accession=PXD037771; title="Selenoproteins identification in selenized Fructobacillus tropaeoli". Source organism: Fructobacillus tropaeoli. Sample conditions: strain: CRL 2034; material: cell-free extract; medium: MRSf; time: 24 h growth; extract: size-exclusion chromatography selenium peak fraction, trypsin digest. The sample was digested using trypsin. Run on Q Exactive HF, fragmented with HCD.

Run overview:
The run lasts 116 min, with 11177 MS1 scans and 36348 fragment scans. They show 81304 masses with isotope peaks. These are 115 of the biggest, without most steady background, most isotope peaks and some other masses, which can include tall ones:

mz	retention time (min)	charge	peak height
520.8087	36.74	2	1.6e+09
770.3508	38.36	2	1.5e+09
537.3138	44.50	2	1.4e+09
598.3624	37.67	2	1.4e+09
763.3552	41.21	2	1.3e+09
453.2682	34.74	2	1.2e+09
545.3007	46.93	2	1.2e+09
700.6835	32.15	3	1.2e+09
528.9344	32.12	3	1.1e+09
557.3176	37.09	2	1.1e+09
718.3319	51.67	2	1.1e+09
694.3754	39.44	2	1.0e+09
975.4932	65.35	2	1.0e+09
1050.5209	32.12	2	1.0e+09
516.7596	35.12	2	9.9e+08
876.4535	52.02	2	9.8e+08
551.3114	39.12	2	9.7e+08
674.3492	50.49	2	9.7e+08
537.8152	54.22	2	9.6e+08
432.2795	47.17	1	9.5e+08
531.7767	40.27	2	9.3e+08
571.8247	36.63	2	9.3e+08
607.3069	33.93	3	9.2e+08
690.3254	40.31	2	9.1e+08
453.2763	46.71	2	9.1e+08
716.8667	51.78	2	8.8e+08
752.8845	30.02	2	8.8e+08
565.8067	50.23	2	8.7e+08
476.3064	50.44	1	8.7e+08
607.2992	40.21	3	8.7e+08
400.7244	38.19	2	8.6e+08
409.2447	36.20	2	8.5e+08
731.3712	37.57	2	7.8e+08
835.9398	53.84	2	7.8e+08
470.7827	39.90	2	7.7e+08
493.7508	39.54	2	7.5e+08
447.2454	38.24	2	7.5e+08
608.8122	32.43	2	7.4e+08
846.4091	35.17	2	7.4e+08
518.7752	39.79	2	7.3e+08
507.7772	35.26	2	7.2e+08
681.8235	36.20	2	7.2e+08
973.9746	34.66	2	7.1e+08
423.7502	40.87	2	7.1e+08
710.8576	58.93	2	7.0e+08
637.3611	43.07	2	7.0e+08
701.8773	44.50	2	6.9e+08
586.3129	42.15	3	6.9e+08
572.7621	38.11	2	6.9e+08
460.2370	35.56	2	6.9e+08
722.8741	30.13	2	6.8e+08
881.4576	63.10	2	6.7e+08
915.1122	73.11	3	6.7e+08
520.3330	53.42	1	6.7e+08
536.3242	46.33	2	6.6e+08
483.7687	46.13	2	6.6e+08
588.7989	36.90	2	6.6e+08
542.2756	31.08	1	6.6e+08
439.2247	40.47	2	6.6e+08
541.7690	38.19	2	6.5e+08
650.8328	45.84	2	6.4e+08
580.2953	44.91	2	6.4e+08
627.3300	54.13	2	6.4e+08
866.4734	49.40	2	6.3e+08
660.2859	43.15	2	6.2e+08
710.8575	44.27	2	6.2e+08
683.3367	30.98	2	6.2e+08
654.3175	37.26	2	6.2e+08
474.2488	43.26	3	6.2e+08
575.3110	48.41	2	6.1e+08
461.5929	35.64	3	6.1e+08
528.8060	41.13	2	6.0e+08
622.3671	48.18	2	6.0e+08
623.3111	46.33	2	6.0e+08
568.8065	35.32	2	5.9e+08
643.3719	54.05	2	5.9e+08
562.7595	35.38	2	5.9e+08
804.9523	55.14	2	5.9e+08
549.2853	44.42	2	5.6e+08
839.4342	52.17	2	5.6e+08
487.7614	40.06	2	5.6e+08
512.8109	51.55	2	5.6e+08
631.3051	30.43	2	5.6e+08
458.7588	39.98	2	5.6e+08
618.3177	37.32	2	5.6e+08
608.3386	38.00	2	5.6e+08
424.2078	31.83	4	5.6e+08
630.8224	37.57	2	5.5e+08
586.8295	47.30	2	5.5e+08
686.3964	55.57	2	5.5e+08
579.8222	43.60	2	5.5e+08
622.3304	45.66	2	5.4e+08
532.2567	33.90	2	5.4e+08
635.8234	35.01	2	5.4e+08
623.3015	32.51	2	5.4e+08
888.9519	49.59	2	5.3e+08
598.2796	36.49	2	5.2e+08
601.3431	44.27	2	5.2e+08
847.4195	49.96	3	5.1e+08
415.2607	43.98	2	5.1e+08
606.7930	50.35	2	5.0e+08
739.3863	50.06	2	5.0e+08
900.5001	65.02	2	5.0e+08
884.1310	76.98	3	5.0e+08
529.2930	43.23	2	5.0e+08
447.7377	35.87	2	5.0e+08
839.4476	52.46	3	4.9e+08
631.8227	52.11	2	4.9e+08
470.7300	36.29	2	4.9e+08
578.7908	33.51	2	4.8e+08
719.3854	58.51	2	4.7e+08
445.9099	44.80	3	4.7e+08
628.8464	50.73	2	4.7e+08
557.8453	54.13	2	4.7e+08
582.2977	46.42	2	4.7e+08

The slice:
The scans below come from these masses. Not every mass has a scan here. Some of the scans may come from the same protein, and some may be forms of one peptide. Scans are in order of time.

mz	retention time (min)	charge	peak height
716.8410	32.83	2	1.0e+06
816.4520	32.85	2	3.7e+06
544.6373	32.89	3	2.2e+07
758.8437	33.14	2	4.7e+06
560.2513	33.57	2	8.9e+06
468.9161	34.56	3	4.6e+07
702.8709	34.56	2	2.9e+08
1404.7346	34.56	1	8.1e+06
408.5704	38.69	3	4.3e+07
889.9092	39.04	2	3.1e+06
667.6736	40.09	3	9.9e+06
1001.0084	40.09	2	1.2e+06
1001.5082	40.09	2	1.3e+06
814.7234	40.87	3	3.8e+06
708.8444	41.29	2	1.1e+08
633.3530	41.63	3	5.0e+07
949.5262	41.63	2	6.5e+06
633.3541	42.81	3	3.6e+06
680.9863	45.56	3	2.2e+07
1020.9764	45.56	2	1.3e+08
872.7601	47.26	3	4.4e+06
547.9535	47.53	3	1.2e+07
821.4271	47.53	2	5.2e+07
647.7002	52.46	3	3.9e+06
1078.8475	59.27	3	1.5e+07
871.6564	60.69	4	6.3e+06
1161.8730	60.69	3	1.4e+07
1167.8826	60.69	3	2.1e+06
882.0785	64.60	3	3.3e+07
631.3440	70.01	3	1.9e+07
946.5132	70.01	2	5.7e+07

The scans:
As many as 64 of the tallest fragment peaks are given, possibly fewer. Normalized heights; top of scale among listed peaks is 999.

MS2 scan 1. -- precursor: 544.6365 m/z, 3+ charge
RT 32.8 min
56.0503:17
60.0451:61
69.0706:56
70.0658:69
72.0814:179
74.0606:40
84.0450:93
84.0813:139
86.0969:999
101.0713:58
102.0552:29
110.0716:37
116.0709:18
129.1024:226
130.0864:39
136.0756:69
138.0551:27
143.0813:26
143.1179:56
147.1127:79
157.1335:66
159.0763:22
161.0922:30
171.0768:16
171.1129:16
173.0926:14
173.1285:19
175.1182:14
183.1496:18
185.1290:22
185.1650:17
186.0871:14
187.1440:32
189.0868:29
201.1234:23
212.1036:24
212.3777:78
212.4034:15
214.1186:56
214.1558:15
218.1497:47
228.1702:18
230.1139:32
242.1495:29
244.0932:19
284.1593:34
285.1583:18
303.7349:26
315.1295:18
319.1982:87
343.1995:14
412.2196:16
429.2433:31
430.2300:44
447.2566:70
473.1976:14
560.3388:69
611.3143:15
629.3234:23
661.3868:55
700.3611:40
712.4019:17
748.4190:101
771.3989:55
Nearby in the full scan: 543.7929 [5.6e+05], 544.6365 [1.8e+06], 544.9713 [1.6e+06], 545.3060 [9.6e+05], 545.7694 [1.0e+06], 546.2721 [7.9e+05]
Proposed sequence: VKADQSAALSTIQTAK
Conf.: secure
Protein: Exopolysaccharide export protein/domain GumC/Wzc1 (GumC) (R53137_KAKDMLNK_00104, A0ABN9YNG7)
Interpreted peaks: 60.0451 imm S, 72.0814 imm V, 74.0606 y1 2+, 84.0450 imm Q-NH3, 84.0813 imm K-NH3, 86.0969 imm L/I, 101.0713 imm Q, 129.1024 y1-H2O, 130.0864 y1-NH3, 143.0813 internal AA, 147.1127 y1, 157.1335 internal AL-CO, 159.0763 internal SA, 161.0922 internal ST-CO, 171.0768 internal ST-H2O, 173.0926 internal TA, 185.1290 internal AL, 189.0868 internal ST, 201.1234 y2-NH3, 212.1036 internal QT-H2O, 214.1558 internal IQ-CO, 218.1497 y2, 228.1702 b2, 230.1139 internal QT, 242.1495 internal IQ, 244.0932 internal DQ, 315.1295 internal ADQ, 319.1982 y3, 343.1995 internal TIQ, 429.2433 y4-H2O, 430.2300 y4-NH3, 447.2566 y4, 560.3388 y5, 611.3143 b6-H2O, 629.3234 b6, 661.3868 y6, 700.3611 b7, 748.4190 y7, 771.3989 b8

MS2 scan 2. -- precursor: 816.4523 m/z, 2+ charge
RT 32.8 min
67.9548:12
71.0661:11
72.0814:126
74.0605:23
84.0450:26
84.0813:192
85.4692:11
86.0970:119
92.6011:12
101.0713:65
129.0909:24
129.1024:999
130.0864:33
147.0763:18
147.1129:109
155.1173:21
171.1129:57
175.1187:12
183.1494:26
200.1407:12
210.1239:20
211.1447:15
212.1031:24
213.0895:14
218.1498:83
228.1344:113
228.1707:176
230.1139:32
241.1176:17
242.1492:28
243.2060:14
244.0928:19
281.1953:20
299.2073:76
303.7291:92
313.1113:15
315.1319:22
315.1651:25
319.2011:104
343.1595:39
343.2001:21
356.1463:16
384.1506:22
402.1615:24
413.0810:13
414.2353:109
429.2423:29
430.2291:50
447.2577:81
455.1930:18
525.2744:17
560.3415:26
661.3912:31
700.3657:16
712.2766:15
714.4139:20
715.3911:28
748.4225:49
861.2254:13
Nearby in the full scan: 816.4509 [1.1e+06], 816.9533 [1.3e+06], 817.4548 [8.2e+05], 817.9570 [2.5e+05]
The same neutral mass as scan 1, in a different charge state and at about the same time. Recurring here: that scan's b7, y1, y2, y3, y4, y5, y6 and y7.
Proposed sequence: VKADQSAALSTIQTAK
Conf.: secure
Protein: Exopolysaccharide export protein/domain GumC/Wzc1 (GumC) (R53137_KAKDMLNK_00104, A0ABN9YNG7)
Interpreted peaks: 72.0814 imm V, 74.0605 imm T, 84.0450 imm Q-NH3, 84.0813 imm K-NH3, 86.0970 imm L/I, 101.0713 imm Q, 129.1024 y1-H2O, 130.0864 y1-NH3, 147.1129 y1, 200.1407 y2-H2O, 211.1447 b2-NH3, 212.1031 internal SAA-H2O, 218.1498 y2, 228.1707 b2, 230.1139 internal SAA, 281.1953 b3-H2O, 299.2073 b3, 315.1319 internal ADQ, 315.1651 internal KAD, 319.2011 y3, 343.2001 internal TIQ, 402.1615 internal ADQS, 414.2353 b4, 429.2423 y4-H2O, 430.2291 y4-NH3, 447.2577 y4, 525.2744 b5-NH3, 560.3415 y5, 661.3912 y6, 700.3657 b7, 748.4225 y7

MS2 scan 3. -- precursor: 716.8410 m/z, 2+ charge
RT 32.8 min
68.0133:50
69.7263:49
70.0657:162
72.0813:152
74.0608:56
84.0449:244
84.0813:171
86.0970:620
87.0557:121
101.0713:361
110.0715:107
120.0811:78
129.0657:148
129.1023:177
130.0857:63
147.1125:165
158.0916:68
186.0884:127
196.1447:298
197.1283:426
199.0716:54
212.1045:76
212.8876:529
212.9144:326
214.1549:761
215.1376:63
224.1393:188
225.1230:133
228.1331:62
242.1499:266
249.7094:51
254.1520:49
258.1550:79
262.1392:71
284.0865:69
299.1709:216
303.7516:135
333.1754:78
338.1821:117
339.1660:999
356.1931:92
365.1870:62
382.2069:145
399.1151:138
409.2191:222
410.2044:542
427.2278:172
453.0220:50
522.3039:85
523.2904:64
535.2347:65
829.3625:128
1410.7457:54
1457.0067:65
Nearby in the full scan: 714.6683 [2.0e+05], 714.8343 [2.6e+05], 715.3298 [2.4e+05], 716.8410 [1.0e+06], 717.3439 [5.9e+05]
Proposed sequence: QINALPNM[Oxidation]SDADK
Conf.: secure
Protein: Exopolysaccharide export protein/domain GumC/Wzc1 (GumC) (R53137_KAKDMLNK_00104, A0ABN9YNG7)
Interpreted peaks: 70.0657 imm P, 84.0449 imm Q-NH3, 84.0813 imm K-NH3, 86.0970 imm L/I, 87.0557 imm N, 101.0713 a1, 129.1023 y1-H2O, 130.0857 y1-NH3, 147.1125 y1, 158.0916 internal NA-CO, 186.0884 internal NA, 212.1045 internal PN, 214.1549 a2, 224.1393 b2-H2O, 225.1230 b2-NH3, 228.1331 internal IN, 242.1499 b2, 262.1392 y2, 299.1709 internal INA, 333.1754 y3, 338.1821 b3-H2O, 339.1660 b3-NH3, 356.1931 b3, 409.2191 b4-H2O, 410.2044 b4-NH3, 427.2278 b4, 522.3039 b5-H2O, 523.2904 b5-NH3, 535.2347 y5, 829.3625 y8-CH4SO

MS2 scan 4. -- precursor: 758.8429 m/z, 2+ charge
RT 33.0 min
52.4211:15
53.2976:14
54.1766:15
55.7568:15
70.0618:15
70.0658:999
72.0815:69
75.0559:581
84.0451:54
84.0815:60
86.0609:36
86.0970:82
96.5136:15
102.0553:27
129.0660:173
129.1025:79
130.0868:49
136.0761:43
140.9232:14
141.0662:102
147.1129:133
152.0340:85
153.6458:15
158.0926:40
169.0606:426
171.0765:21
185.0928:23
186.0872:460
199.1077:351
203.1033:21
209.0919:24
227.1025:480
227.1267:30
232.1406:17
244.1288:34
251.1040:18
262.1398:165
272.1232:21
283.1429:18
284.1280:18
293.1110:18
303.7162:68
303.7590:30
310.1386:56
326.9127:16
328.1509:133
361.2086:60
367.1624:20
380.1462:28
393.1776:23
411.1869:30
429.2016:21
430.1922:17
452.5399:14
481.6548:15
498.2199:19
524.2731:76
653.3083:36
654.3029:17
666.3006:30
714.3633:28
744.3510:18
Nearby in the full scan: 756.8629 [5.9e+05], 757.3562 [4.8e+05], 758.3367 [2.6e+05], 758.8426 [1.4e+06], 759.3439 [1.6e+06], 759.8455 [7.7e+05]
Proposed sequence: GQPETTSYEYVDK
Conf.: secure
Protein: Exopolysaccharide export protein/domain GumC/Wzc1 (GumC) (R53137_KAKDMLNK_00104, A0ABN9YNG7)
Interpreted peaks: 70.0658 imm P, 72.0815 imm V, 84.0451 imm E-H2O, 84.0815 imm K-NH3, 102.0553 imm E, 129.1025 y1-H2O, 130.0868 y1-NH3, 136.0761 imm Y, 147.1129 y1, 158.0926 a2, 169.0606 b2-NH3, 185.0928 internal TT-H2O, 186.0872 b2, 199.1077 internal PE-CO, 203.1033 internal TT, 209.0919 internal PE-H2O, 227.1025 internal PE, 244.1288 y2-H2O, 251.1040 internal SY, 262.1398 y2, 283.1429 b3, 293.1110 internal YE, 310.1386 internal PET-H2O, 328.1509 internal PET, 361.2086 y3, 380.1462 internal SYE, 429.2016 internal PETT, 524.2731 y4, 653.3083 y5, 666.3006 y11 2+

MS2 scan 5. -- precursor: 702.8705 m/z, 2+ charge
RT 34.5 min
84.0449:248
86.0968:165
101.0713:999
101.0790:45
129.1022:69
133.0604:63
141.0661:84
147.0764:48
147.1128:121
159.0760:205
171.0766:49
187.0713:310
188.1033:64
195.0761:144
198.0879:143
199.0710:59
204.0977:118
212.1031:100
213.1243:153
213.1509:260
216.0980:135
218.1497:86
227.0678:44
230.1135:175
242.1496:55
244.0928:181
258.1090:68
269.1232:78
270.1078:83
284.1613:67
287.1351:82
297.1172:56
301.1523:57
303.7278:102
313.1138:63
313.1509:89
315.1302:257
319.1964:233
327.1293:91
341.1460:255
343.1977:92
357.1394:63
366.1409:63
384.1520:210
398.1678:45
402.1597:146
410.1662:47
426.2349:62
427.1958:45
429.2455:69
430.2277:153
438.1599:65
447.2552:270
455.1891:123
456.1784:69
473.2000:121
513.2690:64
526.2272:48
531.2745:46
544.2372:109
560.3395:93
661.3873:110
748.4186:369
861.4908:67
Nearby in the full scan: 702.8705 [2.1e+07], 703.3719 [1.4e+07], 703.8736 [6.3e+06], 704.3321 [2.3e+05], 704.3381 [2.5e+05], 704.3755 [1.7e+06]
Against scan 1, the neutral mass is about 227.16 Da lighter. Shared peaks include that scan's y1, y2, y3, y4, y5, y6 and y7. Moved by the same mass: scan 1's b6 to 402.1597 (b4 here), b7 to 473.2000 (b5 here), b8 to 544.2372 (b6 here).
Proposed sequence: ADQSAALSTIQTAK
Conf.: secure
Protein: Exopolysaccharide export protein/domain GumC/Wzc1 (GumC) (R53137_KAKDMLNK_00104, A0ABN9YNG7)
Interpreted peaks: 84.0449 imm Q-NH3, 86.0968 imm L/I, 101.0713 imm Q, 129.1022 y1-H2O, 147.1128 y1, 159.0760 a2, 187.0713 b2, 188.1033 internal QS-CO, 198.0879 internal QS-H2O, 212.1031 internal QT-H2O, 216.0980 internal QS, 218.1497 y2, 230.1135 internal QT, 242.1496 internal IQ, 244.0928 internal DQ, 287.1351 a3, 297.1172 b3-H2O, 301.1523 internal QTA, 315.1302 b3, 319.1964 y3, 343.1977 internal TIQ, 384.1520 b4-H2O, 402.1597 b4, 429.2455 y4-H2O, 430.2277 y4-NH3, 447.2552 y4, 455.1891 b5-H2O, 473.2000 b5, 526.2272 b6-H2O, 544.2372 b6, 560.3395 y5, 661.3873 y6, 748.4186 y7

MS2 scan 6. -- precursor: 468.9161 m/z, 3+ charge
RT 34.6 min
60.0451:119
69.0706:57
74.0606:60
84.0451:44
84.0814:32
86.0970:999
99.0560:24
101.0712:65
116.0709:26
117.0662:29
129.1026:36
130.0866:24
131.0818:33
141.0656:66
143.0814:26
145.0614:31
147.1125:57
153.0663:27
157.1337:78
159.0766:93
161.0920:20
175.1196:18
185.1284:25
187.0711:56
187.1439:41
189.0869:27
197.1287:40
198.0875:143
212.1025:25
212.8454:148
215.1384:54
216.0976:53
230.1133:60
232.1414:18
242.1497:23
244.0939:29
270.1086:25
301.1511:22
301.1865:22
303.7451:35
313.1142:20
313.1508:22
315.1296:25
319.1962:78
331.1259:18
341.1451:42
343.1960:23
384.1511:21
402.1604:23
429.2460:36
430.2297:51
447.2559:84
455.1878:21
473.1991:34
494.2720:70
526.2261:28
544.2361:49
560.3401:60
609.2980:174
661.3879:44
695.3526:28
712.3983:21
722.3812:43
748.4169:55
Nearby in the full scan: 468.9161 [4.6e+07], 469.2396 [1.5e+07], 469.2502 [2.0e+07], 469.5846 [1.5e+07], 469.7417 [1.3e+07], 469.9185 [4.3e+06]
Same neutral mass as scan 5, at another charge and at about the same time. Shared peaks include that scan's b5, b6, y1, y3, y4, y5, y6 and y7.
Proposed sequence: ADQSAALSTIQTAK
Conf.: secure
Protein: Exopolysaccharide export protein/domain GumC/Wzc1 (GumC) (R53137_KAKDMLNK_00104, A0ABN9YNG7)
Interpreted peaks: 60.0451 imm S, 74.0606 y1 2+, 84.0451 imm Q-NH3, 84.0814 imm K-NH3, 86.0970 imm L/I, 101.0712 imm Q, 129.1026 y1-H2O, 130.0866 y1-NH3, 143.0814 internal AA, 147.1125 y1, 157.1337 internal AL-CO, 159.0766 a2, 161.0920 internal ST-CO, 185.1284 internal AL, 187.0711 b2, 187.1439 internal TI-CO, 189.0869 internal ST, 197.1287 internal TI-H2O, 198.0875 internal QS-H2O, 212.1025 internal QT-H2O, 215.1384 internal TI, 216.0976 internal QS, 230.1133 internal QT, 242.1497 internal IQ, 244.0939 internal DQ, 301.1511 internal QTA, 301.1865 y3-H2O, 313.1142 internal DQS-H2O, 315.1296 b3, 319.1962 y3, 331.1259 internal DQS, 343.1960 internal TIQ, 384.1511 b4-H2O, 402.1604 b4, 429.2460 y4-H2O, 430.2297 y4-NH3, 447.2559 y4, 455.1878 b5-H2O, 473.1991 b5, 526.2261 b6-H2O, 544.2361 b6, 560.3401 y5, 661.3879 y6, 748.4169 y7

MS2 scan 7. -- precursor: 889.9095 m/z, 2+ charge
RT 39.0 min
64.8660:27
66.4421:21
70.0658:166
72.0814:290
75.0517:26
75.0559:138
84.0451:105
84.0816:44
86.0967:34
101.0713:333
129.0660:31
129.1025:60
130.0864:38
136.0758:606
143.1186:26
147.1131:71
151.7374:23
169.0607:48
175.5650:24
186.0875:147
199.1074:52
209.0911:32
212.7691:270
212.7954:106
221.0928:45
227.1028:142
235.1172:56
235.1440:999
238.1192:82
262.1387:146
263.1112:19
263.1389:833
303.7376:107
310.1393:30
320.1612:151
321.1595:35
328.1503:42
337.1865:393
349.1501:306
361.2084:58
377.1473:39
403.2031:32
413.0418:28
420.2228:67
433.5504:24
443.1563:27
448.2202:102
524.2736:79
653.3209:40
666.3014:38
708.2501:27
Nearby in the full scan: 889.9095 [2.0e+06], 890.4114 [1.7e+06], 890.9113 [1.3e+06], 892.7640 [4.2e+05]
Compared with scan 4, the neutral mass is about 262.13 Da heavier. The peaks in common include scan 4's y1, y2, y3, y4, y5 and y11 2+. Moved by the same mass: that scan's b2 to 448.2202 (b4 here).
Proposed sequence: VYGQPETTSYEYVDK
Conf.: secure
Protein: Exopolysaccharide export protein/domain GumC/Wzc1 (GumC) (R53137_KAKDMLNK_00104, A0ABN9YNG7)
Interpreted peaks: 70.0658 imm P, 72.0814 imm V, 84.0451 imm E-H2O, 84.0816 imm K-NH3, 101.0713 imm Q, 129.1025 y1-H2O, 130.0864 y1-NH3, 136.0758 imm Y, 147.1131 y1, 186.0875 internal GQ, 199.1074 internal PE-CO, 209.0911 internal PE-H2O, 221.0928 internal YG, 227.1028 internal PE, 235.1440 a2, 262.1387 y2, 263.1389 b2, 310.1393 internal PET-H2O, 320.1612 b3, 328.1503 internal PET, 349.1501 internal YGQ, 361.2084 y3, 420.2228 a4, 448.2202 b4, 524.2736 y4, 653.3209 y5, 666.3014 y11 2+

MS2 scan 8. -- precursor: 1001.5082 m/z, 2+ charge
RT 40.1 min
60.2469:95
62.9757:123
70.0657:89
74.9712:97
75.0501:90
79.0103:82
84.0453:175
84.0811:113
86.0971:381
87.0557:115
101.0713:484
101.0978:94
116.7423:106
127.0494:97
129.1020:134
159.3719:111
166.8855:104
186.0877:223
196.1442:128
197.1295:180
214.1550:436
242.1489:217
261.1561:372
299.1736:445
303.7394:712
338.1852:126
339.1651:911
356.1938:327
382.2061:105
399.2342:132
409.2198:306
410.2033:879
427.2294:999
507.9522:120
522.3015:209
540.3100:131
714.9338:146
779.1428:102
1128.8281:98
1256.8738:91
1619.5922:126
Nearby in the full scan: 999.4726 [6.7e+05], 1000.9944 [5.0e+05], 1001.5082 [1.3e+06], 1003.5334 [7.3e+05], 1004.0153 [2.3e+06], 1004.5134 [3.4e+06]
Proposed sequence: QINALPNMSDADKATAVNK with an M+1 precursor
Conf.: probable
Protein: Exopolysaccharide export protein/domain GumC/Wzc1 (GumC) (R53137_KAKDMLNK_00104, A0ABN9YNG7)
Interpreted peaks: 70.0657 imm P, 84.0453 imm Q-NH3, 84.0811 imm K-NH3, 86.0971 imm L/I, 87.0557 imm N, 101.0713 a1, 129.1020 y1-H2O, 186.0877 internal NA, 214.1550 a2, 242.1489 b2, 261.1561 y2, 299.1736 internal INA, 338.1852 b3-H2O, 339.1651 b3-NH3, 356.1938 b3, 399.2342 a4, 409.2198 b4-H2O, 410.2033 b4-NH3, 427.2294 b4, 522.3015 b5-H2O, 540.3100 b5

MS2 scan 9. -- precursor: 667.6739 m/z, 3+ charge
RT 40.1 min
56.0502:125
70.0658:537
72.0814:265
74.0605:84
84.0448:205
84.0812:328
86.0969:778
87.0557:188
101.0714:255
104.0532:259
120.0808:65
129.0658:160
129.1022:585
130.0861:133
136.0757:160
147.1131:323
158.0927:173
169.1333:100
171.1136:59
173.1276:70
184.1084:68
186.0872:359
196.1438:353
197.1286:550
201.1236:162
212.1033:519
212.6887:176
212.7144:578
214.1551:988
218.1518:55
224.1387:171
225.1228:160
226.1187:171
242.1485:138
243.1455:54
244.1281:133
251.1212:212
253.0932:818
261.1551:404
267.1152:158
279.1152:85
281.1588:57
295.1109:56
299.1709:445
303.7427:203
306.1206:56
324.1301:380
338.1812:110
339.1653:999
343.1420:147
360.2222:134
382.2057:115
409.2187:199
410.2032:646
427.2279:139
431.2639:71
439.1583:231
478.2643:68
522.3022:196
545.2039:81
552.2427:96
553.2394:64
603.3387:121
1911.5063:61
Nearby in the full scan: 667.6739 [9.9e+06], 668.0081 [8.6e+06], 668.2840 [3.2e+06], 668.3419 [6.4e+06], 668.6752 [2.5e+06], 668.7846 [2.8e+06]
Compared with scan 3, this peptide measures about 568.33 Da heavier. Shared peaks include that scan's b2, b4 and y1.
Proposed sequence: QINALPNMSDADKATAVNK
Conf.: probable
Protein: Exopolysaccharide export protein/domain GumC/Wzc1 (GumC) (R53137_KAKDMLNK_00104, A0ABN9YNG7)
Interpreted peaks: 70.0658 imm P, 72.0814 imm V, 74.0605 y1 2+, 84.0448 imm Q-NH3, 84.0812 imm K-NH3, 86.0969 imm L/I, 87.0557 imm N, 101.0714 a1, 104.0532 imm M, 129.1022 y1-H2O, 130.0861 y1-NH3, 147.1131 y1, 158.0927 internal NA-CO, 171.1136 internal AV, 184.1084 internal PN-CO, 186.0872 internal NA, 212.1033 internal PN, 214.1551 a2, 224.1387 b2-H2O, 225.1228 b2-NH3, 242.1485 b2, 243.1455 y2-H2O, 244.1281 y2-NH3, 261.1551 y2, 299.1709 internal INA, 338.1812 b3-H2O, 339.1653 b3-NH3, 343.1420 internal PNM, 360.2222 y3, 409.2187 b4-H2O, 410.2032 b4-NH3, 427.2279 b4, 431.2639 y4, 522.3022 b5-H2O, 545.2039 internal PNMSD, 603.3387 y6

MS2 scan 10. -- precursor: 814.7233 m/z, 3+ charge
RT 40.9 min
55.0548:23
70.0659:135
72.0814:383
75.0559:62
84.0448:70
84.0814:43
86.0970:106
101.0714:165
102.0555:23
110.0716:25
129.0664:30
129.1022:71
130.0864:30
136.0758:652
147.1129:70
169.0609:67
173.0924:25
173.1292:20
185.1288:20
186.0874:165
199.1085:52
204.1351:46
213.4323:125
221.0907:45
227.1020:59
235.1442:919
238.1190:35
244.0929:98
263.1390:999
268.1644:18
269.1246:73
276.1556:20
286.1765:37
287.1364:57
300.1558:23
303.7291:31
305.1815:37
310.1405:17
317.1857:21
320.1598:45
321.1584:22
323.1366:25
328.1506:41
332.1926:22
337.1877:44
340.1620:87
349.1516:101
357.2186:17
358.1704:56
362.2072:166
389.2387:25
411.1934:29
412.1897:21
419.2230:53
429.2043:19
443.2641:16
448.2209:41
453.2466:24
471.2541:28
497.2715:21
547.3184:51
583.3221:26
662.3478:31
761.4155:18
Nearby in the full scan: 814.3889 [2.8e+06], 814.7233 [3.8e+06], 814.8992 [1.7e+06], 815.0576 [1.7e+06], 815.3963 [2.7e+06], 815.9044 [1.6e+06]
Proposed sequence: VYVYGQPETTSYEYVDKNTGK with an M+1 precursor
Conf.: probable
Protein: Exopolysaccharide export protein/domain GumC/Wzc1 (GumC) (R53137_KAKDMLNK_00104, A0ABN9YNG7)
Interpreted peaks: 70.0659 imm P, 72.0814 imm V, 84.0448 imm E-H2O, 84.0814 imm K-NH3, 101.0714 imm Q, 102.0555 imm E, 129.1022 y1-H2O, 130.0864 y1-NH3, 136.0758 imm Y, 147.1129 y1, 186.0874 internal GQ, 199.1085 internal PE-CO, 204.1351 y2, 221.0907 internal YG, 227.1020 internal PE, 235.1442 a2, 263.1390 b2, 305.1815 y3, 310.1405 internal PET-H2O, 320.1598 internal VYG, 328.1506 internal PET, 349.1516 internal YGQ, 358.1704 internal DKN, 362.2072 b3, 419.2230 y4, 448.2209 internal VYGQ, 547.3184 y5, 662.3478 y6, 761.4155 y7

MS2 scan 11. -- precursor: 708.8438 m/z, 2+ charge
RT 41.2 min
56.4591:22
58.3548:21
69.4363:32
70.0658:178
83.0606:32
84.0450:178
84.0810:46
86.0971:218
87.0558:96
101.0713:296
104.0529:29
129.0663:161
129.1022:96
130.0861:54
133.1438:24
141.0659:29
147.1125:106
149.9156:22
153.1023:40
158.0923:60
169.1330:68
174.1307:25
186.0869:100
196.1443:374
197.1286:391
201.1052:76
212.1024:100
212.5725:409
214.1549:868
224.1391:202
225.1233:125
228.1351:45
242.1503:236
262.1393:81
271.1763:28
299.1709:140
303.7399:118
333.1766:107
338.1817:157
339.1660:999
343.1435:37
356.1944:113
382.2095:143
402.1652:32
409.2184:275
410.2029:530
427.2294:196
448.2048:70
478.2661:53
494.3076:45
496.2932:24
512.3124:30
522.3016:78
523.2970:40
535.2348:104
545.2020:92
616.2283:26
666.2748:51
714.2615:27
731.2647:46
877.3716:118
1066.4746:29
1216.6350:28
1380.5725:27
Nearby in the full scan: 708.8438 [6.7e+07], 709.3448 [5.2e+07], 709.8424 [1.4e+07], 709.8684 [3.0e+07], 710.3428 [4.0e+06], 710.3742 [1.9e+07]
Against scan 3, the neutral mass is about 15.99 Da lighter. The peaks in common include that scan's b2, b3, b4, y1, y2, y3 and y5.
Proposed sequence: QINALPNMSDADK
Conf.: secure
Protein: Exopolysaccharide export protein/domain GumC/Wzc1 (GumC) (R53137_KAKDMLNK_00104, A0ABN9YNG7)
Interpreted peaks: 70.0658 imm P, 84.0450 imm Q-NH3, 84.0810 imm K-NH3, 86.0971 imm L/I, 87.0558 imm N, 101.0713 a1, 104.0529 imm M, 129.1022 y1-H2O, 130.0861 y1-NH3, 147.1125 y1, 158.0923 internal NA-CO, 186.0869 internal NA, 212.1024 internal PN, 214.1549 a2, 224.1391 b2-H2O, 225.1233 b2-NH3, 228.1351 internal IN, 242.1503 b2, 262.1393 y2, 299.1709 internal INA, 333.1766 y3, 338.1817 b3-H2O, 339.1660 b3-NH3, 343.1435 internal PNM, 356.1944 b3, 409.2184 b4-H2O, 410.2029 b4-NH3, 427.2294 b4, 448.2048 y4, 522.3016 b5-H2O, 535.2348 y5, 545.2020 internal PNMSD, 666.2748 y6, 877.3716 y8

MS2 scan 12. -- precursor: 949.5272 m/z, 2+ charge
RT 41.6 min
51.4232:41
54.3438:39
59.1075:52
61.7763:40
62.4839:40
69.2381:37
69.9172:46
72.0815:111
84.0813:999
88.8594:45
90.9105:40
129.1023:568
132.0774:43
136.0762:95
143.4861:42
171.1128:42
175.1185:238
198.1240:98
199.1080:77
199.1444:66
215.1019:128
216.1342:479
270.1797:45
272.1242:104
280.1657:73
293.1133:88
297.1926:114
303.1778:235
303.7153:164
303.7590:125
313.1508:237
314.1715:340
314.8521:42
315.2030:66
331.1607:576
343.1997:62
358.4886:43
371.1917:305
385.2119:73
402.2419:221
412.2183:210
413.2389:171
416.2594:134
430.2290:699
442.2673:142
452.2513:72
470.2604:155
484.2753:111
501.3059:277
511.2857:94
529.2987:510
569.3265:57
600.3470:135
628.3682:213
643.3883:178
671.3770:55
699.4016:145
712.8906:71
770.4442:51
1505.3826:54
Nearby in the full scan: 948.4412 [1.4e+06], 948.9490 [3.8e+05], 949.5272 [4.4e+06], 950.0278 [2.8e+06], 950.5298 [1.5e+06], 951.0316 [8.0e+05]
Proposed sequence: SKDVVVAAQNSGVLNIQR
Conf.: secure
Protein: Exopolysaccharide export protein/domain GumC/Wzc1 (GumC) (R53137_KAKDMLNK_00104, A0ABN9YNG7)
Interpreted peaks: 72.0815 imm V, 84.0813 imm K-NH3, 171.1128 internal VA, 175.1185 y1, 198.1240 b2-H2O, 199.1080 b2-NH3, 199.1444 internal VV, 215.1019 internal DV, 216.1342 b2, 270.1797 internal VVA, 303.1778 y2, 313.1508 b3-H2O, 314.1715 internal DVV, 331.1607 b3, 343.1997 internal KDV, 412.2183 b4-H2O, 413.2389 internal DVVV, 416.2594 y3, 430.2290 b4, 442.2673 internal KDVV, 501.3059 a5, 511.2857 b5-H2O, 529.2987 b5, 628.3682 b6, 643.3883 y5, 699.4016 b7, 770.4442 b8

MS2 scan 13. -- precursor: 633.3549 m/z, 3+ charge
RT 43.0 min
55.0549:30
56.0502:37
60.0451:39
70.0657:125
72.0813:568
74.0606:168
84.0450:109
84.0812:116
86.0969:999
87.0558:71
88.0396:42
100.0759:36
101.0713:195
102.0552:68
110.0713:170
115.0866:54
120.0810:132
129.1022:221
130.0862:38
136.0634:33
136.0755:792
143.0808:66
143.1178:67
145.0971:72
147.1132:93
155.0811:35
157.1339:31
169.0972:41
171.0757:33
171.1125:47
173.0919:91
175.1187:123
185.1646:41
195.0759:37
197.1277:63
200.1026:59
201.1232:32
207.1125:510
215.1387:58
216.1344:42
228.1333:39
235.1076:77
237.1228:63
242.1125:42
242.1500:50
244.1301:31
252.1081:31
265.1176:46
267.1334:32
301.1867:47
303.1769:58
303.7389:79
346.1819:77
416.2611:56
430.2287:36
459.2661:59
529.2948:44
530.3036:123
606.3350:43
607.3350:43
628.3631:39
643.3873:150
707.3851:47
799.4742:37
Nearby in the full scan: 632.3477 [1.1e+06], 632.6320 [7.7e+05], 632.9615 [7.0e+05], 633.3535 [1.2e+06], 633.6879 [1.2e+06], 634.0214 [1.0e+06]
The same neutral mass as scan 12, in a different charge state. Recurring here: that scan's b2, b4, b5, b6, y1, y2, y3 and y5.
Proposed sequence: SKDVVVAAQNSGVLNIQR
Conf.: secure
Protein: Exopolysaccharide export protein/domain GumC/Wzc1 (GumC) (R53137_KAKDMLNK_00104, A0ABN9YNG7)
Interpreted peaks: 60.0451 a1, 72.0813 imm V, 84.0450 imm Q-NH3, 84.0812 imm K-NH3, 86.0969 imm L/I, 87.0558 imm N, 88.0396 imm D, 101.0713 imm Q, 175.1187 y1, 216.1344 b2, 242.1500 internal VAA, 244.1301 internal SGV, 303.1769 y2, 416.2611 y3, 430.2287 b4, 529.2948 b5, 530.3036 y4, 628.3631 b6, 643.3873 y5, 799.4742 y7

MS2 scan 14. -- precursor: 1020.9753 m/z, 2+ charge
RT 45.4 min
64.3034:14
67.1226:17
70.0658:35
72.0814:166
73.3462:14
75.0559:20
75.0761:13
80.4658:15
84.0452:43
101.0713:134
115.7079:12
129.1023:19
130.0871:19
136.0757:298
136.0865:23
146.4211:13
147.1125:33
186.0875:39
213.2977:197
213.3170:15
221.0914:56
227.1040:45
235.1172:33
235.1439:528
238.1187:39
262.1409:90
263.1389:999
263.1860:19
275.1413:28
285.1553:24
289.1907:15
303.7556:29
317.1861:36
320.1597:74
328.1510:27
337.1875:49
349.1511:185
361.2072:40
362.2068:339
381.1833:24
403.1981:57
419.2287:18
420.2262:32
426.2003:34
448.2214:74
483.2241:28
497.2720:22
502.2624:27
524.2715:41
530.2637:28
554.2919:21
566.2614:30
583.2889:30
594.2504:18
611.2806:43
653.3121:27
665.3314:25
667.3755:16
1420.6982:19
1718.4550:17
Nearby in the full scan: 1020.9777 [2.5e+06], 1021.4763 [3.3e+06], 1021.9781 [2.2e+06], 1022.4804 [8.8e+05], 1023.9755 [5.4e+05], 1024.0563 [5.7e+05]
Against scan 7, the neutral mass is about 262.13 Da heavier. Shared peaks include scan 7's b2, y1, y2, y3, y4 and y5.
Proposed sequence: VYVYGQPETTSYEYVDK
Conf.: probable
Protein: Exopolysaccharide export protein/domain GumC/Wzc1 (GumC) (R53137_KAKDMLNK_00104, A0ABN9YNG7)
Interpreted peaks: 70.0658 imm P, 72.0814 imm V, 84.0452 imm E-H2O, 101.0713 imm Q, 129.1023 y1-H2O, 130.0871 y1-NH3, 136.0757 imm Y, 147.1125 y1, 186.0875 internal GQ, 221.0914 internal YG, 227.1040 internal PE, 235.1439 a2, 262.1409 y2, 263.1389 b2, 320.1597 internal VYG, 328.1510 internal PET, 349.1511 internal YGQ, 361.2072 y3, 362.2068 b3, 426.2003 internal YVY, 448.2214 internal VYGQ, 483.2241 internal YVYG, 524.2715 y4, 653.3121 y5

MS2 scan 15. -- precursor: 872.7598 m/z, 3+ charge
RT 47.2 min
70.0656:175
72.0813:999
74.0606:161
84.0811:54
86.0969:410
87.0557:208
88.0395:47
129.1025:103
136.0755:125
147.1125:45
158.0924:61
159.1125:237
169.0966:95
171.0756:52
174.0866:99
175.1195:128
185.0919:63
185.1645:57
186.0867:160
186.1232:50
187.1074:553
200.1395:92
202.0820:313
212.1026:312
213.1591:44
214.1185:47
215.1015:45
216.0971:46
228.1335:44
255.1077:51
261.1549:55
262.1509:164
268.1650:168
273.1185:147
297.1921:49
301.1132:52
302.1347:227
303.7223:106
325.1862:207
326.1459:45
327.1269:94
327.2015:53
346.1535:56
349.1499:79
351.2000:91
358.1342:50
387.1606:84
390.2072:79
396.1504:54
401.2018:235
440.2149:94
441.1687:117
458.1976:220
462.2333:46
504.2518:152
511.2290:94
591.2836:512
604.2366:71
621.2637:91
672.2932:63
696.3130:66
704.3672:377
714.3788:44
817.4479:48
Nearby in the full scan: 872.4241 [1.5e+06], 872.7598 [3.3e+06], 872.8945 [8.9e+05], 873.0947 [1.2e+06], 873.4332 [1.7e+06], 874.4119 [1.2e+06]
Proposed sequence: NSANAYLVNSDGSTTSTNILSNQSR with an M+2 precursor
Conf.: favoured
Protein: Exopolysaccharide export protein/domain GumC/Wzc1 (GumC) (R53137_KAKDMLNK_00104, A0ABN9YNG7), if the peptide is right
Interpreted peaks: 72.0813 imm V, 74.0606 imm T, 86.0969 imm L/I, 87.0557 a1, 88.0395 imm D, 136.0755 imm Y, 158.0924 y1-NH3, 174.0866 a2, 175.1195 y1, 185.1645 internal LV-CO, 186.0867 internal AN, 186.1232 internal VN-CO, 200.1395 internal NI-CO, 202.0820 b2, 213.1591 internal LV, 214.1185 internal VN, 216.0971 internal TN, 228.1335 internal NI, 255.1077 b3-H2O, 262.1509 y2, 273.1185 b3, 327.2015 internal LVN, 349.1499 internal NAY, 387.1606 b4, 390.2072 y3, 441.1687 b5-NH3, 458.1976 b5, 462.2333 internal NAYL, 504.2518 y4, 591.2836 y5, 604.2366 b6-NH3, 621.2637 b6, 704.3672 y6, 817.4479 y7

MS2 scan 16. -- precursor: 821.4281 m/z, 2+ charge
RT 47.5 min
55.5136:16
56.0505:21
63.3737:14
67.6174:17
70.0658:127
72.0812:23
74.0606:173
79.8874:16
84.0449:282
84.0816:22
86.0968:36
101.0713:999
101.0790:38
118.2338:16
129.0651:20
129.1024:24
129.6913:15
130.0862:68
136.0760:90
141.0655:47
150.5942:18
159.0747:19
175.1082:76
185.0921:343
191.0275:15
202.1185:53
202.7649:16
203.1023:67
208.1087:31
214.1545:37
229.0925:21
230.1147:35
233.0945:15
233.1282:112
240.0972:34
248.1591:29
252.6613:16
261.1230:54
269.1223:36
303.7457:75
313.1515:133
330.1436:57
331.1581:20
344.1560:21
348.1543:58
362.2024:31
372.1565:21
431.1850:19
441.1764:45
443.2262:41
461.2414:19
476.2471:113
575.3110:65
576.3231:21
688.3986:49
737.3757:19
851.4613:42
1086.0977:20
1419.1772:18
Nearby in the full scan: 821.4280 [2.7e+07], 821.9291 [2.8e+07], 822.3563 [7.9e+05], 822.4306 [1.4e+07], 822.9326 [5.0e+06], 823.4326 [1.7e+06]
Proposed sequence: TTQPYSIYLVNNTK
Conf.: secure
Protein: Exopolysaccharide export protein/domain GumC/Wzc1 (GumC) (R53137_KAKDMLNK_00104, A0ABN9YNG7)
Interpreted peaks: 70.0658 imm P, 72.0812 imm V, 74.0606 a1, 84.0449 imm Q-NH3, 84.0816 imm K-NH3, 86.0968 imm L/I, 101.0713 imm Q, 129.1024 y1-H2O, 130.0862 y1-NH3, 136.0760 imm Y, 175.1082 a2, 185.0921 b2-H2O, 203.1023 b2, 248.1591 y2, 313.1515 b3-H2O, 330.1436 internal PYS-H2O, 331.1581 b3, 348.1543 internal PYS, 362.2024 y3, 461.2414 internal PYSI, 476.2471 y4, 575.3110 y5, 688.3986 y6, 851.4613 y7

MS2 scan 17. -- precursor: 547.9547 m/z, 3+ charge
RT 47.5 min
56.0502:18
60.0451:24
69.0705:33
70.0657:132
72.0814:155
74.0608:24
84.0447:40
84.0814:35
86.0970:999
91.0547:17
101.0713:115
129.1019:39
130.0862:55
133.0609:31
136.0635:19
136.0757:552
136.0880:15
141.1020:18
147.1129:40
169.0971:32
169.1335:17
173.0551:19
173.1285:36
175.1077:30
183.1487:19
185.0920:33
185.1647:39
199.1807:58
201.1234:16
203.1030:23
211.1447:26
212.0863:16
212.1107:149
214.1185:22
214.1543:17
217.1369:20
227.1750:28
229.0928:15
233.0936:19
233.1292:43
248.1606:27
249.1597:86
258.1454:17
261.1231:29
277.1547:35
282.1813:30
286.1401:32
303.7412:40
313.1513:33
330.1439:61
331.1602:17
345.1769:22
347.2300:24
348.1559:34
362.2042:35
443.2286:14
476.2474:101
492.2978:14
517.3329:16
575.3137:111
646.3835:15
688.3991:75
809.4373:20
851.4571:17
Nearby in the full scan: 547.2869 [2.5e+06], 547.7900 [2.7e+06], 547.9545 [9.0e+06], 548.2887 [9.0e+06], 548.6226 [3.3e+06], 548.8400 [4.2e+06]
The same neutral mass as scan 16, in a different charge state and at about the same time. Recurring here: scan 16's b2, b3, y2, y3, y4, y5, y6 and y7.
Proposed sequence: TTQPYSIYLVNNTK
Conf.: secure
Protein: Exopolysaccharide export protein/domain GumC/Wzc1 (GumC) (R53137_KAKDMLNK_00104, A0ABN9YNG7)
Interpreted peaks: 60.0451 imm S, 70.0657 imm P, 72.0814 imm V, 74.0608 y1 2+, 84.0447 imm Q-NH3, 84.0814 imm K-NH3, 86.0970 imm L/I, 101.0713 imm Q, 129.1019 y1-H2O, 130.0862 y1-NH3, 136.0757 imm Y, 147.1129 y1, 173.1285 internal SI-CO, 175.1077 a2, 185.0920 b2-H2O, 201.1234 internal SI, 203.1030 b2, 214.1185 internal VN, 229.0928 internal NN, 233.1292 internal PY-CO, 248.1606 y2, 249.1597 internal IY-CO, 261.1231 internal PY, 277.1547 internal IY, 313.1513 b3-H2O, 330.1439 internal NNT, 331.1602 b3, 345.1769 y3-NH3, 348.1559 internal PYS, 362.2042 y3, 476.2474 y4, 575.3137 y5, 688.3991 y6, 851.4571 y7

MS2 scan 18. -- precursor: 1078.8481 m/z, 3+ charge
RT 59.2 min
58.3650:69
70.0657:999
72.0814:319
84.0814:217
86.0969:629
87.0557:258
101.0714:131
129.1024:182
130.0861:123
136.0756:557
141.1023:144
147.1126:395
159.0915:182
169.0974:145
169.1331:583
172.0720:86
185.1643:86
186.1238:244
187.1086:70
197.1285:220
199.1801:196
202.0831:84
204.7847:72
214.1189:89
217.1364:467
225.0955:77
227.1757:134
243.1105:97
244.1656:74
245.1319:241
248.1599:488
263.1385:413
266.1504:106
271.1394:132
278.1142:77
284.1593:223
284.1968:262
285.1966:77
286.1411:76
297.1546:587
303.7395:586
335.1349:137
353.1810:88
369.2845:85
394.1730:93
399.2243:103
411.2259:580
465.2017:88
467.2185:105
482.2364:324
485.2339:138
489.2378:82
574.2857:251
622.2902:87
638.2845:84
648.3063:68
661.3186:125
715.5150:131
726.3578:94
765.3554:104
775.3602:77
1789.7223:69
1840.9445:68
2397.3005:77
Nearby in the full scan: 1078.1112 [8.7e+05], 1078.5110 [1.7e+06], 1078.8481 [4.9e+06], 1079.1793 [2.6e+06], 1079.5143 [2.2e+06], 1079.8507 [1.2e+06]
Proposed sequence: IMPAQNAGTAAPVSSNYGNVIDWTNSYYTK with an M+1 precursor
Conf.: probable
Protein: Exopolysaccharide export protein/domain GumC/Wzc1 (GumC) (R53137_KAKDMLNK_00104, A0ABN9YNG7)
Interpreted peaks: 70.0657 imm P, 72.0814 imm V, 84.0814 imm K-NH3, 86.0969 imm L/I, 87.0557 imm N, 101.0714 imm Q, 129.1024 y1-H2O, 130.0861 y1-NH3, 136.0756 imm Y, 141.1023 internal PA-CO, 147.1126 y1, 159.0915 imm W, 169.0974 internal PA, 169.1331 internal PV-CO, 172.0720 internal GN, 186.1238 internal NV-CO, 187.1086 internal VS, 197.1285 internal PV, 202.0831 internal SN, 214.1189 internal NV, 217.1364 a2, 243.1105 internal QN, 245.1319 b2, 248.1599 y2, 266.1504 internal PVS-H2O, 271.1394 internal GNV, 278.1142 internal NY, 284.1593 internal PVS, 297.1546 internal PAQ, 335.1349 internal NYG, 411.2259 y3, 482.2364 internal PAQNA, 485.2339 internal PVSSN, 574.2857 y4, 661.3186 y5, 726.3578 b7, 775.3602 y6

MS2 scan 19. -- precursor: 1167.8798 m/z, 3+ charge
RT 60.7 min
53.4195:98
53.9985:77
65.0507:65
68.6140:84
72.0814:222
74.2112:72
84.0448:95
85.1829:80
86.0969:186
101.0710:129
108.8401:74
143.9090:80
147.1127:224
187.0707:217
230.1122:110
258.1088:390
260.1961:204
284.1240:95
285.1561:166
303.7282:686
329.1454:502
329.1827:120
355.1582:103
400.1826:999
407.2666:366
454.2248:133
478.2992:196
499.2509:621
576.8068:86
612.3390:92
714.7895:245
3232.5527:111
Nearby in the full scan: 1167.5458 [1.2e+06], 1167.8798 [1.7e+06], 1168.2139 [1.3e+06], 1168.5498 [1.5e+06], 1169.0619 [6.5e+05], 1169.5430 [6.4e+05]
Proposed sequence: DAAAAVIDSDANAQVTQVQGMTNM[Oxidation]SSDDQAAFLK with an M+2 precursor
Conf.: uncertain
Runners-up: DAAAAVIDSDANAQVTQVQGM[Oxidation]TNMSSDDQAAFLK with an M+2 precursor, outside chance
The site of the modification is ambiguous.
Protein: Exopolysaccharide export protein/domain GumC/Wzc1 (GumC) (R53137_KAKDMLNK_00104, A0ABN9YNG7)
Interpreted peaks for the leading candidate: 72.0814 imm V, 84.0448 imm Q-NH3, 86.0969 imm L/I, 101.0710 imm Q, 147.1127 y1, 187.0707 b2, 230.1122 a3, 258.1088 b3, 260.1961 y2, 285.1561 internal VQG, 329.1454 b4, 329.1827 internal QVT, 400.1826 b5, 407.2666 y3, 454.2248 y8 2+, 478.2992 y4, 499.2509 b6, 612.3390 b7

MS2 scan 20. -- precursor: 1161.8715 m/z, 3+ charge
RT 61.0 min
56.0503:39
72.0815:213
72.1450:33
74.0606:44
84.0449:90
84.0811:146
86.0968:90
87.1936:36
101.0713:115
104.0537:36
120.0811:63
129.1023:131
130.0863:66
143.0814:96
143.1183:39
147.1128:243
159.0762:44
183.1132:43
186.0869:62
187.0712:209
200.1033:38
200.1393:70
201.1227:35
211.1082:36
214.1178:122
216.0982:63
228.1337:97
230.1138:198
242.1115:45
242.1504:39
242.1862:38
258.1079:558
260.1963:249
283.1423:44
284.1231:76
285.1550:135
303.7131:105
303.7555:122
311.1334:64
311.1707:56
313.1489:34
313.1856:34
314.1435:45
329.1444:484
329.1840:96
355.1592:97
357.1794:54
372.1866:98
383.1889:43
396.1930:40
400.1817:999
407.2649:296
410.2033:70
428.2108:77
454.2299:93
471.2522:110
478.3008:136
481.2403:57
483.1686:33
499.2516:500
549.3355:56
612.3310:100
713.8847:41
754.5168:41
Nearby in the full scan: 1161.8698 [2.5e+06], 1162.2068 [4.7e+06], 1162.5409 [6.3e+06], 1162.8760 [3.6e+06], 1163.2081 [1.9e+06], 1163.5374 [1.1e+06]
Proposed sequence: DAAAAVIDSDANAQVTQVQGMTNMSSDDQAAFLK
Conf.: probable
Protein: Exopolysaccharide export protein/domain GumC/Wzc1 (GumC) (R53137_KAKDMLNK_00104, A0ABN9YNG7)
Interpreted peaks: 72.0815 imm V, 74.0606 y1 2+, 84.0449 imm Q-NH3, 84.0811 imm K-NH3, 86.0968 imm L/I, 101.0713 imm Q, 104.0537 imm M, 120.0811 imm F, 129.1023 y1-H2O, 130.0863 y1-NH3, 143.0814 internal AA, 147.1128 y1, 159.0762 a2, 183.1132 internal VT-H2O, 186.0869 internal AN, 187.0712 b2, 200.1033 internal AQ, 200.1393 internal QV-CO, 201.1227 internal VT, 214.1178 internal AAA, 216.0982 internal TN, 228.1337 internal QV, 230.1138 a3, 242.1504 internal AAV, 242.1862 y2-H2O, 258.1079 b3, 260.1963 y2, 285.1550 internal VQG, 311.1334 b4-H2O, 311.1707 internal QVT-H2O, 313.1856 internal AAAV, 314.1435 internal NAQ, 329.1444 b4, 329.1840 internal QVT, 372.1866 a5, 400.1817 b5, 407.2649 y3, 454.2299 y8 2+, 471.2522 a6, 478.3008 y4, 481.2403 b6-H2O, 499.2516 b6, 549.3355 y5, 612.3310 b7

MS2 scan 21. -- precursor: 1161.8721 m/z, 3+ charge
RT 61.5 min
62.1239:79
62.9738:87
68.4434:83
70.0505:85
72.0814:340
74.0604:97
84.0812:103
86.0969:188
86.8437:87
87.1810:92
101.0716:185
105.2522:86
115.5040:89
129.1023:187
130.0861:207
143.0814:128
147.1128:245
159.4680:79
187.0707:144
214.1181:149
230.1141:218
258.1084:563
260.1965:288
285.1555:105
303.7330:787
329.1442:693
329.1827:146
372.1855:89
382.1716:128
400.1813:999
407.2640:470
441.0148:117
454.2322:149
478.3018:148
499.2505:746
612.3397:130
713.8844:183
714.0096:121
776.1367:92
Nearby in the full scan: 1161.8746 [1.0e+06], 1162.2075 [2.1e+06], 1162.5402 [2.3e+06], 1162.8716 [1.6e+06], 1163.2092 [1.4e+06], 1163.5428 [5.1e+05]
Same precursor as scan 20 and at about the same time. The peaks in common include scan 20's b6, b7, y1, y1 2+, y2, y3, y4 and y8 2+.
Proposed sequence: DAAAAVIDSDANAQVTQVQGMTNMSSDDQAAFLK
Conf.: probable
Protein: Exopolysaccharide export protein/domain GumC/Wzc1 (GumC) (R53137_KAKDMLNK_00104, A0ABN9YNG7)
Interpreted peaks: 72.0814 imm V, 74.0604 y1 2+, 84.0812 imm K-NH3, 86.0969 imm L/I, 101.0716 imm Q, 129.1023 y1-H2O, 130.0861 y1-NH3, 143.0814 internal AA, 147.1128 y1, 187.0707 b2, 214.1181 internal AAA, 230.1141 a3, 258.1084 b3, 260.1965 y2, 285.1555 internal VQG, 329.1442 b4, 329.1827 internal QVT, 372.1855 a5, 382.1716 b5-H2O, 400.1813 b5, 407.2640 y3, 454.2322 y8 2+, 478.3018 y4, 499.2505 b6, 612.3397 b7

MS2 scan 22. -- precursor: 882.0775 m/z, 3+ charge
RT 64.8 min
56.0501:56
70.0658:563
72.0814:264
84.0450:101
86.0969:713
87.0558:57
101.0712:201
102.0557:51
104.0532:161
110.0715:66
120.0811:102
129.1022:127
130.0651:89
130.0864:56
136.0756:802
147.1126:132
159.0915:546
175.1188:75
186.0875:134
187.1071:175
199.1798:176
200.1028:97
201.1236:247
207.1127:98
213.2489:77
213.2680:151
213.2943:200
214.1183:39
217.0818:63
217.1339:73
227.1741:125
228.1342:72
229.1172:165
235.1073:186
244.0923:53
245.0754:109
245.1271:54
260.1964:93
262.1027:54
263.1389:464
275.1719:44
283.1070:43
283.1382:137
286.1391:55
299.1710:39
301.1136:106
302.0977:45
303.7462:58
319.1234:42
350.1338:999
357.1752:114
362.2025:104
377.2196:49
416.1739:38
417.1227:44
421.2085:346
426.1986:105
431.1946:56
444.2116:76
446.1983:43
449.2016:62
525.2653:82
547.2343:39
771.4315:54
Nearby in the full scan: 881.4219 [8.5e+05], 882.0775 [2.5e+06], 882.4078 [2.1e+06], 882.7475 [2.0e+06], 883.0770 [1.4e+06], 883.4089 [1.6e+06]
Proposed sequence: EVAQTDMPANYMWALGNQVYSGAK
Conf.: uncertain
Protein: Exopolysaccharide export protein/domain GumC/Wzc1 (GumC) (R53137_KAKDMLNK_00104, A0ABN9YNG7), if the peptide is right
Interpreted peaks: 70.0658 imm P, 72.0814 imm V, 84.0450 imm E-H2O, 86.0969 imm L/I, 87.0558 imm N, 101.0712 imm Q, 102.0557 a1, 104.0532 imm M, 129.1022 y1-H2O, 130.0864 y1-NH3, 136.0756 imm Y, 147.1126 y1, 159.0915 imm W, 186.0875 internal AN, 200.1028 internal AQ, 201.1236 a2, 217.0818 internal TD, 228.1342 internal QV, 229.1172 b2, 263.1389 y5 2+, 275.1719 y3, 283.1382 internal PAN, 299.1710 internal VAQ, 362.2025 y4, 416.1739 internal AQTD, 525.2653 y5

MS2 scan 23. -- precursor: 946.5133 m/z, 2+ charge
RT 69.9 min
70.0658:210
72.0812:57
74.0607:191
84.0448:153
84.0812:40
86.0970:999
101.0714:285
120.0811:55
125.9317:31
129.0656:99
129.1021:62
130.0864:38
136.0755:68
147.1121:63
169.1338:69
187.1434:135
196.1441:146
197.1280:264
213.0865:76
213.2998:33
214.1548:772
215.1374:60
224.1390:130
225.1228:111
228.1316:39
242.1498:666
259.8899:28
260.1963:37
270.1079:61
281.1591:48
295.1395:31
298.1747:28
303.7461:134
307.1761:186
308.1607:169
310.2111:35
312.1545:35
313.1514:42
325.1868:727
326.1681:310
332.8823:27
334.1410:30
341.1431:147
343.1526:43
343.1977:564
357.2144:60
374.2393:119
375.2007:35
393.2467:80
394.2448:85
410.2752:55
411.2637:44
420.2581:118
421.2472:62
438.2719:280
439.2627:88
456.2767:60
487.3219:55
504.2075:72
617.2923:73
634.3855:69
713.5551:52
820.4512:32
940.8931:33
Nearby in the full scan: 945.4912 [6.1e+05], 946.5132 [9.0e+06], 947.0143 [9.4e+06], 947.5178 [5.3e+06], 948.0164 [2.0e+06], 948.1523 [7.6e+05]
Proposed sequence: QITLPDGAYIGQ[Deamidated]FINLK
Conf.: probable
Protein: Exopolysaccharide export protein/domain GumC/Wzc1 (GumC) (R53137_KAKDMLNK_00104, A0ABN9YNG7)
Interpreted peaks: 70.0658 imm P, 74.0607 imm T, 84.0448 imm Q-NH3, 84.0812 imm K-NH3, 86.0970 imm L/I, 101.0714 a1, 120.0811 imm F, 129.0656 internal GA, 129.1021 y1-H2O, 130.0864 y1-NH3, 136.0755 imm Y, 147.1121 y1, 187.1434 internal IT-CO, 197.1280 internal IT-H2O, 213.0865 internal PD, 214.1548 a2, 215.1374 internal IT, 224.1390 b2-H2O, 225.1228 b2-NH3, 228.1316 internal IN, 242.1498 b2, 260.1963 y2, 270.1079 internal PDG, 325.1868 b3-H2O, 326.1681 b3-NH3, 334.1410 internal GQ[Deamidated]F, 341.1431 internal PDGA, 343.1977 b3, 357.2144 y3-NH3, 374.2393 y3, 375.2007 internal FIN, 438.2719 b4-H2O, 456.2767 b4, 487.3219 y4, 504.2075 internal PDGAY, 617.2923 internal PDGAYI, 634.3855 y5, 820.4512 y7

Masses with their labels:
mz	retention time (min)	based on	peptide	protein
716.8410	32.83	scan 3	QINALPNM[Oxidation]SDADK	Exopolysaccharide export protein/domain GumC/Wzc1 (GumC) (A0ABN9YNG7)
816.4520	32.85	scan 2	VKADQSAALSTIQTAK	Exopolysaccharide export protein/domain GumC/Wzc1 (GumC) (A0ABN9YNG7)
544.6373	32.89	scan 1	VKADQSAALSTIQTAK	Exopolysaccharide export protein/domain GumC/Wzc1 (GumC) (A0ABN9YNG7)
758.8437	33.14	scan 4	GQPETTSYEYVDK	Exopolysaccharide export protein/domain GumC/Wzc1 (GumC) (A0ABN9YNG7)
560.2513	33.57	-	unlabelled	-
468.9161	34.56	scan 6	ADQSAALSTIQTAK	Exopolysaccharide export protein/domain GumC/Wzc1 (GumC) (A0ABN9YNG7)
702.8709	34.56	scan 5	ADQSAALSTIQTAK	Exopolysaccharide export protein/domain GumC/Wzc1 (GumC) (A0ABN9YNG7)
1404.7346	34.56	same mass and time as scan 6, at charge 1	ADQSAALSTIQTAK	Exopolysaccharide export protein/domain GumC/Wzc1 (GumC) (A0ABN9YNG7)
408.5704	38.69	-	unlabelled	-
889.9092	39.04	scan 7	VYGQPETTSYEYVDK	Exopolysaccharide export protein/domain GumC/Wzc1 (GumC) (A0ABN9YNG7)
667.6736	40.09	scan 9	QINALPNMSDADKATAVNK	Exopolysaccharide export protein/domain GumC/Wzc1 (GumC) (A0ABN9YNG7)
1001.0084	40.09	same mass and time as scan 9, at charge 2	QINALPNMSDADKATAVNK	Exopolysaccharide export protein/domain GumC/Wzc1 (GumC) (A0ABN9YNG7)
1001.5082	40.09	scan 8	QINALPNMSDADKATAVNK with an M+1 precursor	Exopolysaccharide export protein/domain GumC/Wzc1 (GumC) (A0ABN9YNG7)
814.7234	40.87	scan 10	VYVYGQPETTSYEYVDKNTGK with an M+1 precursor	Exopolysaccharide export protein/domain GumC/Wzc1 (GumC) (A0ABN9YNG7)
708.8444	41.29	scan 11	QINALPNMSDADK	Exopolysaccharide export protein/domain GumC/Wzc1 (GumC) (A0ABN9YNG7)
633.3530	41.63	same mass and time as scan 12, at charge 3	SKDVVVAAQNSGVLNIQR	Exopolysaccharide export protein/domain GumC/Wzc1 (GumC) (A0ABN9YNG7)
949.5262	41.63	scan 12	SKDVVVAAQNSGVLNIQR	Exopolysaccharide export protein/domain GumC/Wzc1 (GumC) (A0ABN9YNG7)
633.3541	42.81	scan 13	SKDVVVAAQNSGVLNIQR	Exopolysaccharide export protein/domain GumC/Wzc1 (GumC) (A0ABN9YNG7)
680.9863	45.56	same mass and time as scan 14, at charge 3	VYVYGQPETTSYEYVDK	Exopolysaccharide export protein/domain GumC/Wzc1 (GumC) (A0ABN9YNG7)
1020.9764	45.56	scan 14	VYVYGQPETTSYEYVDK	Exopolysaccharide export protein/domain GumC/Wzc1 (GumC) (A0ABN9YNG7)
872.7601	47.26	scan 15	NSANAYLVNSDGSTTSTNILSNQSR with an M+2 precursor (uncertain)	Exopolysaccharide export protein/domain GumC/Wzc1 (GumC) (A0ABN9YNG7), if the peptide is right
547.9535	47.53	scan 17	TTQPYSIYLVNNTK	Exopolysaccharide export protein/domain GumC/Wzc1 (GumC) (A0ABN9YNG7)
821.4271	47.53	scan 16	TTQPYSIYLVNNTK	Exopolysaccharide export protein/domain GumC/Wzc1 (GumC) (A0ABN9YNG7)
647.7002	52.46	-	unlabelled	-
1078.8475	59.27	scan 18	IMPAQNAGTAAPVSSNYGNVIDWTNSYYTK with an M+1 precursor	Exopolysaccharide export protein/domain GumC/Wzc1 (GumC) (A0ABN9YNG7)
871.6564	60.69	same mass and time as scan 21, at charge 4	DAAAAVIDSDANAQVTQVQGMTNMSSDDQAAFLK	Exopolysaccharide export protein/domain GumC/Wzc1 (GumC) (A0ABN9YNG7)
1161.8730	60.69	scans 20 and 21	DAAAAVIDSDANAQVTQVQGMTNMSSDDQAAFLK	Exopolysaccharide export protein/domain GumC/Wzc1 (GumC) (A0ABN9YNG7)
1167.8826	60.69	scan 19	DAAAAVIDSDANAQVTQVQGMTNM[Oxidation]SSDDQAAFLK with an M+2 precursor (site uncertain)	Exopolysaccharide export protein/domain GumC/Wzc1 (GumC) (A0ABN9YNG7)
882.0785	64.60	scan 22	EVAQTDMPANYMWALGNQVYSGAK (uncertain)	Exopolysaccharide export protein/domain GumC/Wzc1 (GumC) (A0ABN9YNG7), if the peptide is right
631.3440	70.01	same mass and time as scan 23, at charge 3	QITLPDGAYIGQ[Deamidated]FINLK	Exopolysaccharide export protein/domain GumC/Wzc1 (GumC) (A0ABN9YNG7)
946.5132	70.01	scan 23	QITLPDGAYIGQ[Deamidated]FINLK	Exopolysaccharide export protein/domain GumC/Wzc1 (GumC) (A0ABN9YNG7)

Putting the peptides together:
- Scans 1, 2, 3, 4, 5, 6, 7, 8, 9, 10, 11, 12, 13, 14, 16, 17, 18, 19, 20, 21 and 23: 13 peptides of Exopolysaccharide export protein/domain GumC/Wzc1 (GumC) (R53137_KAKDMLNK_00104, A0ABN9YNG7). These scans cover residues 189-202, 355-371, 436-486 and 619-705 of its 5165 residues. Scans 15 and 22 may belong here too.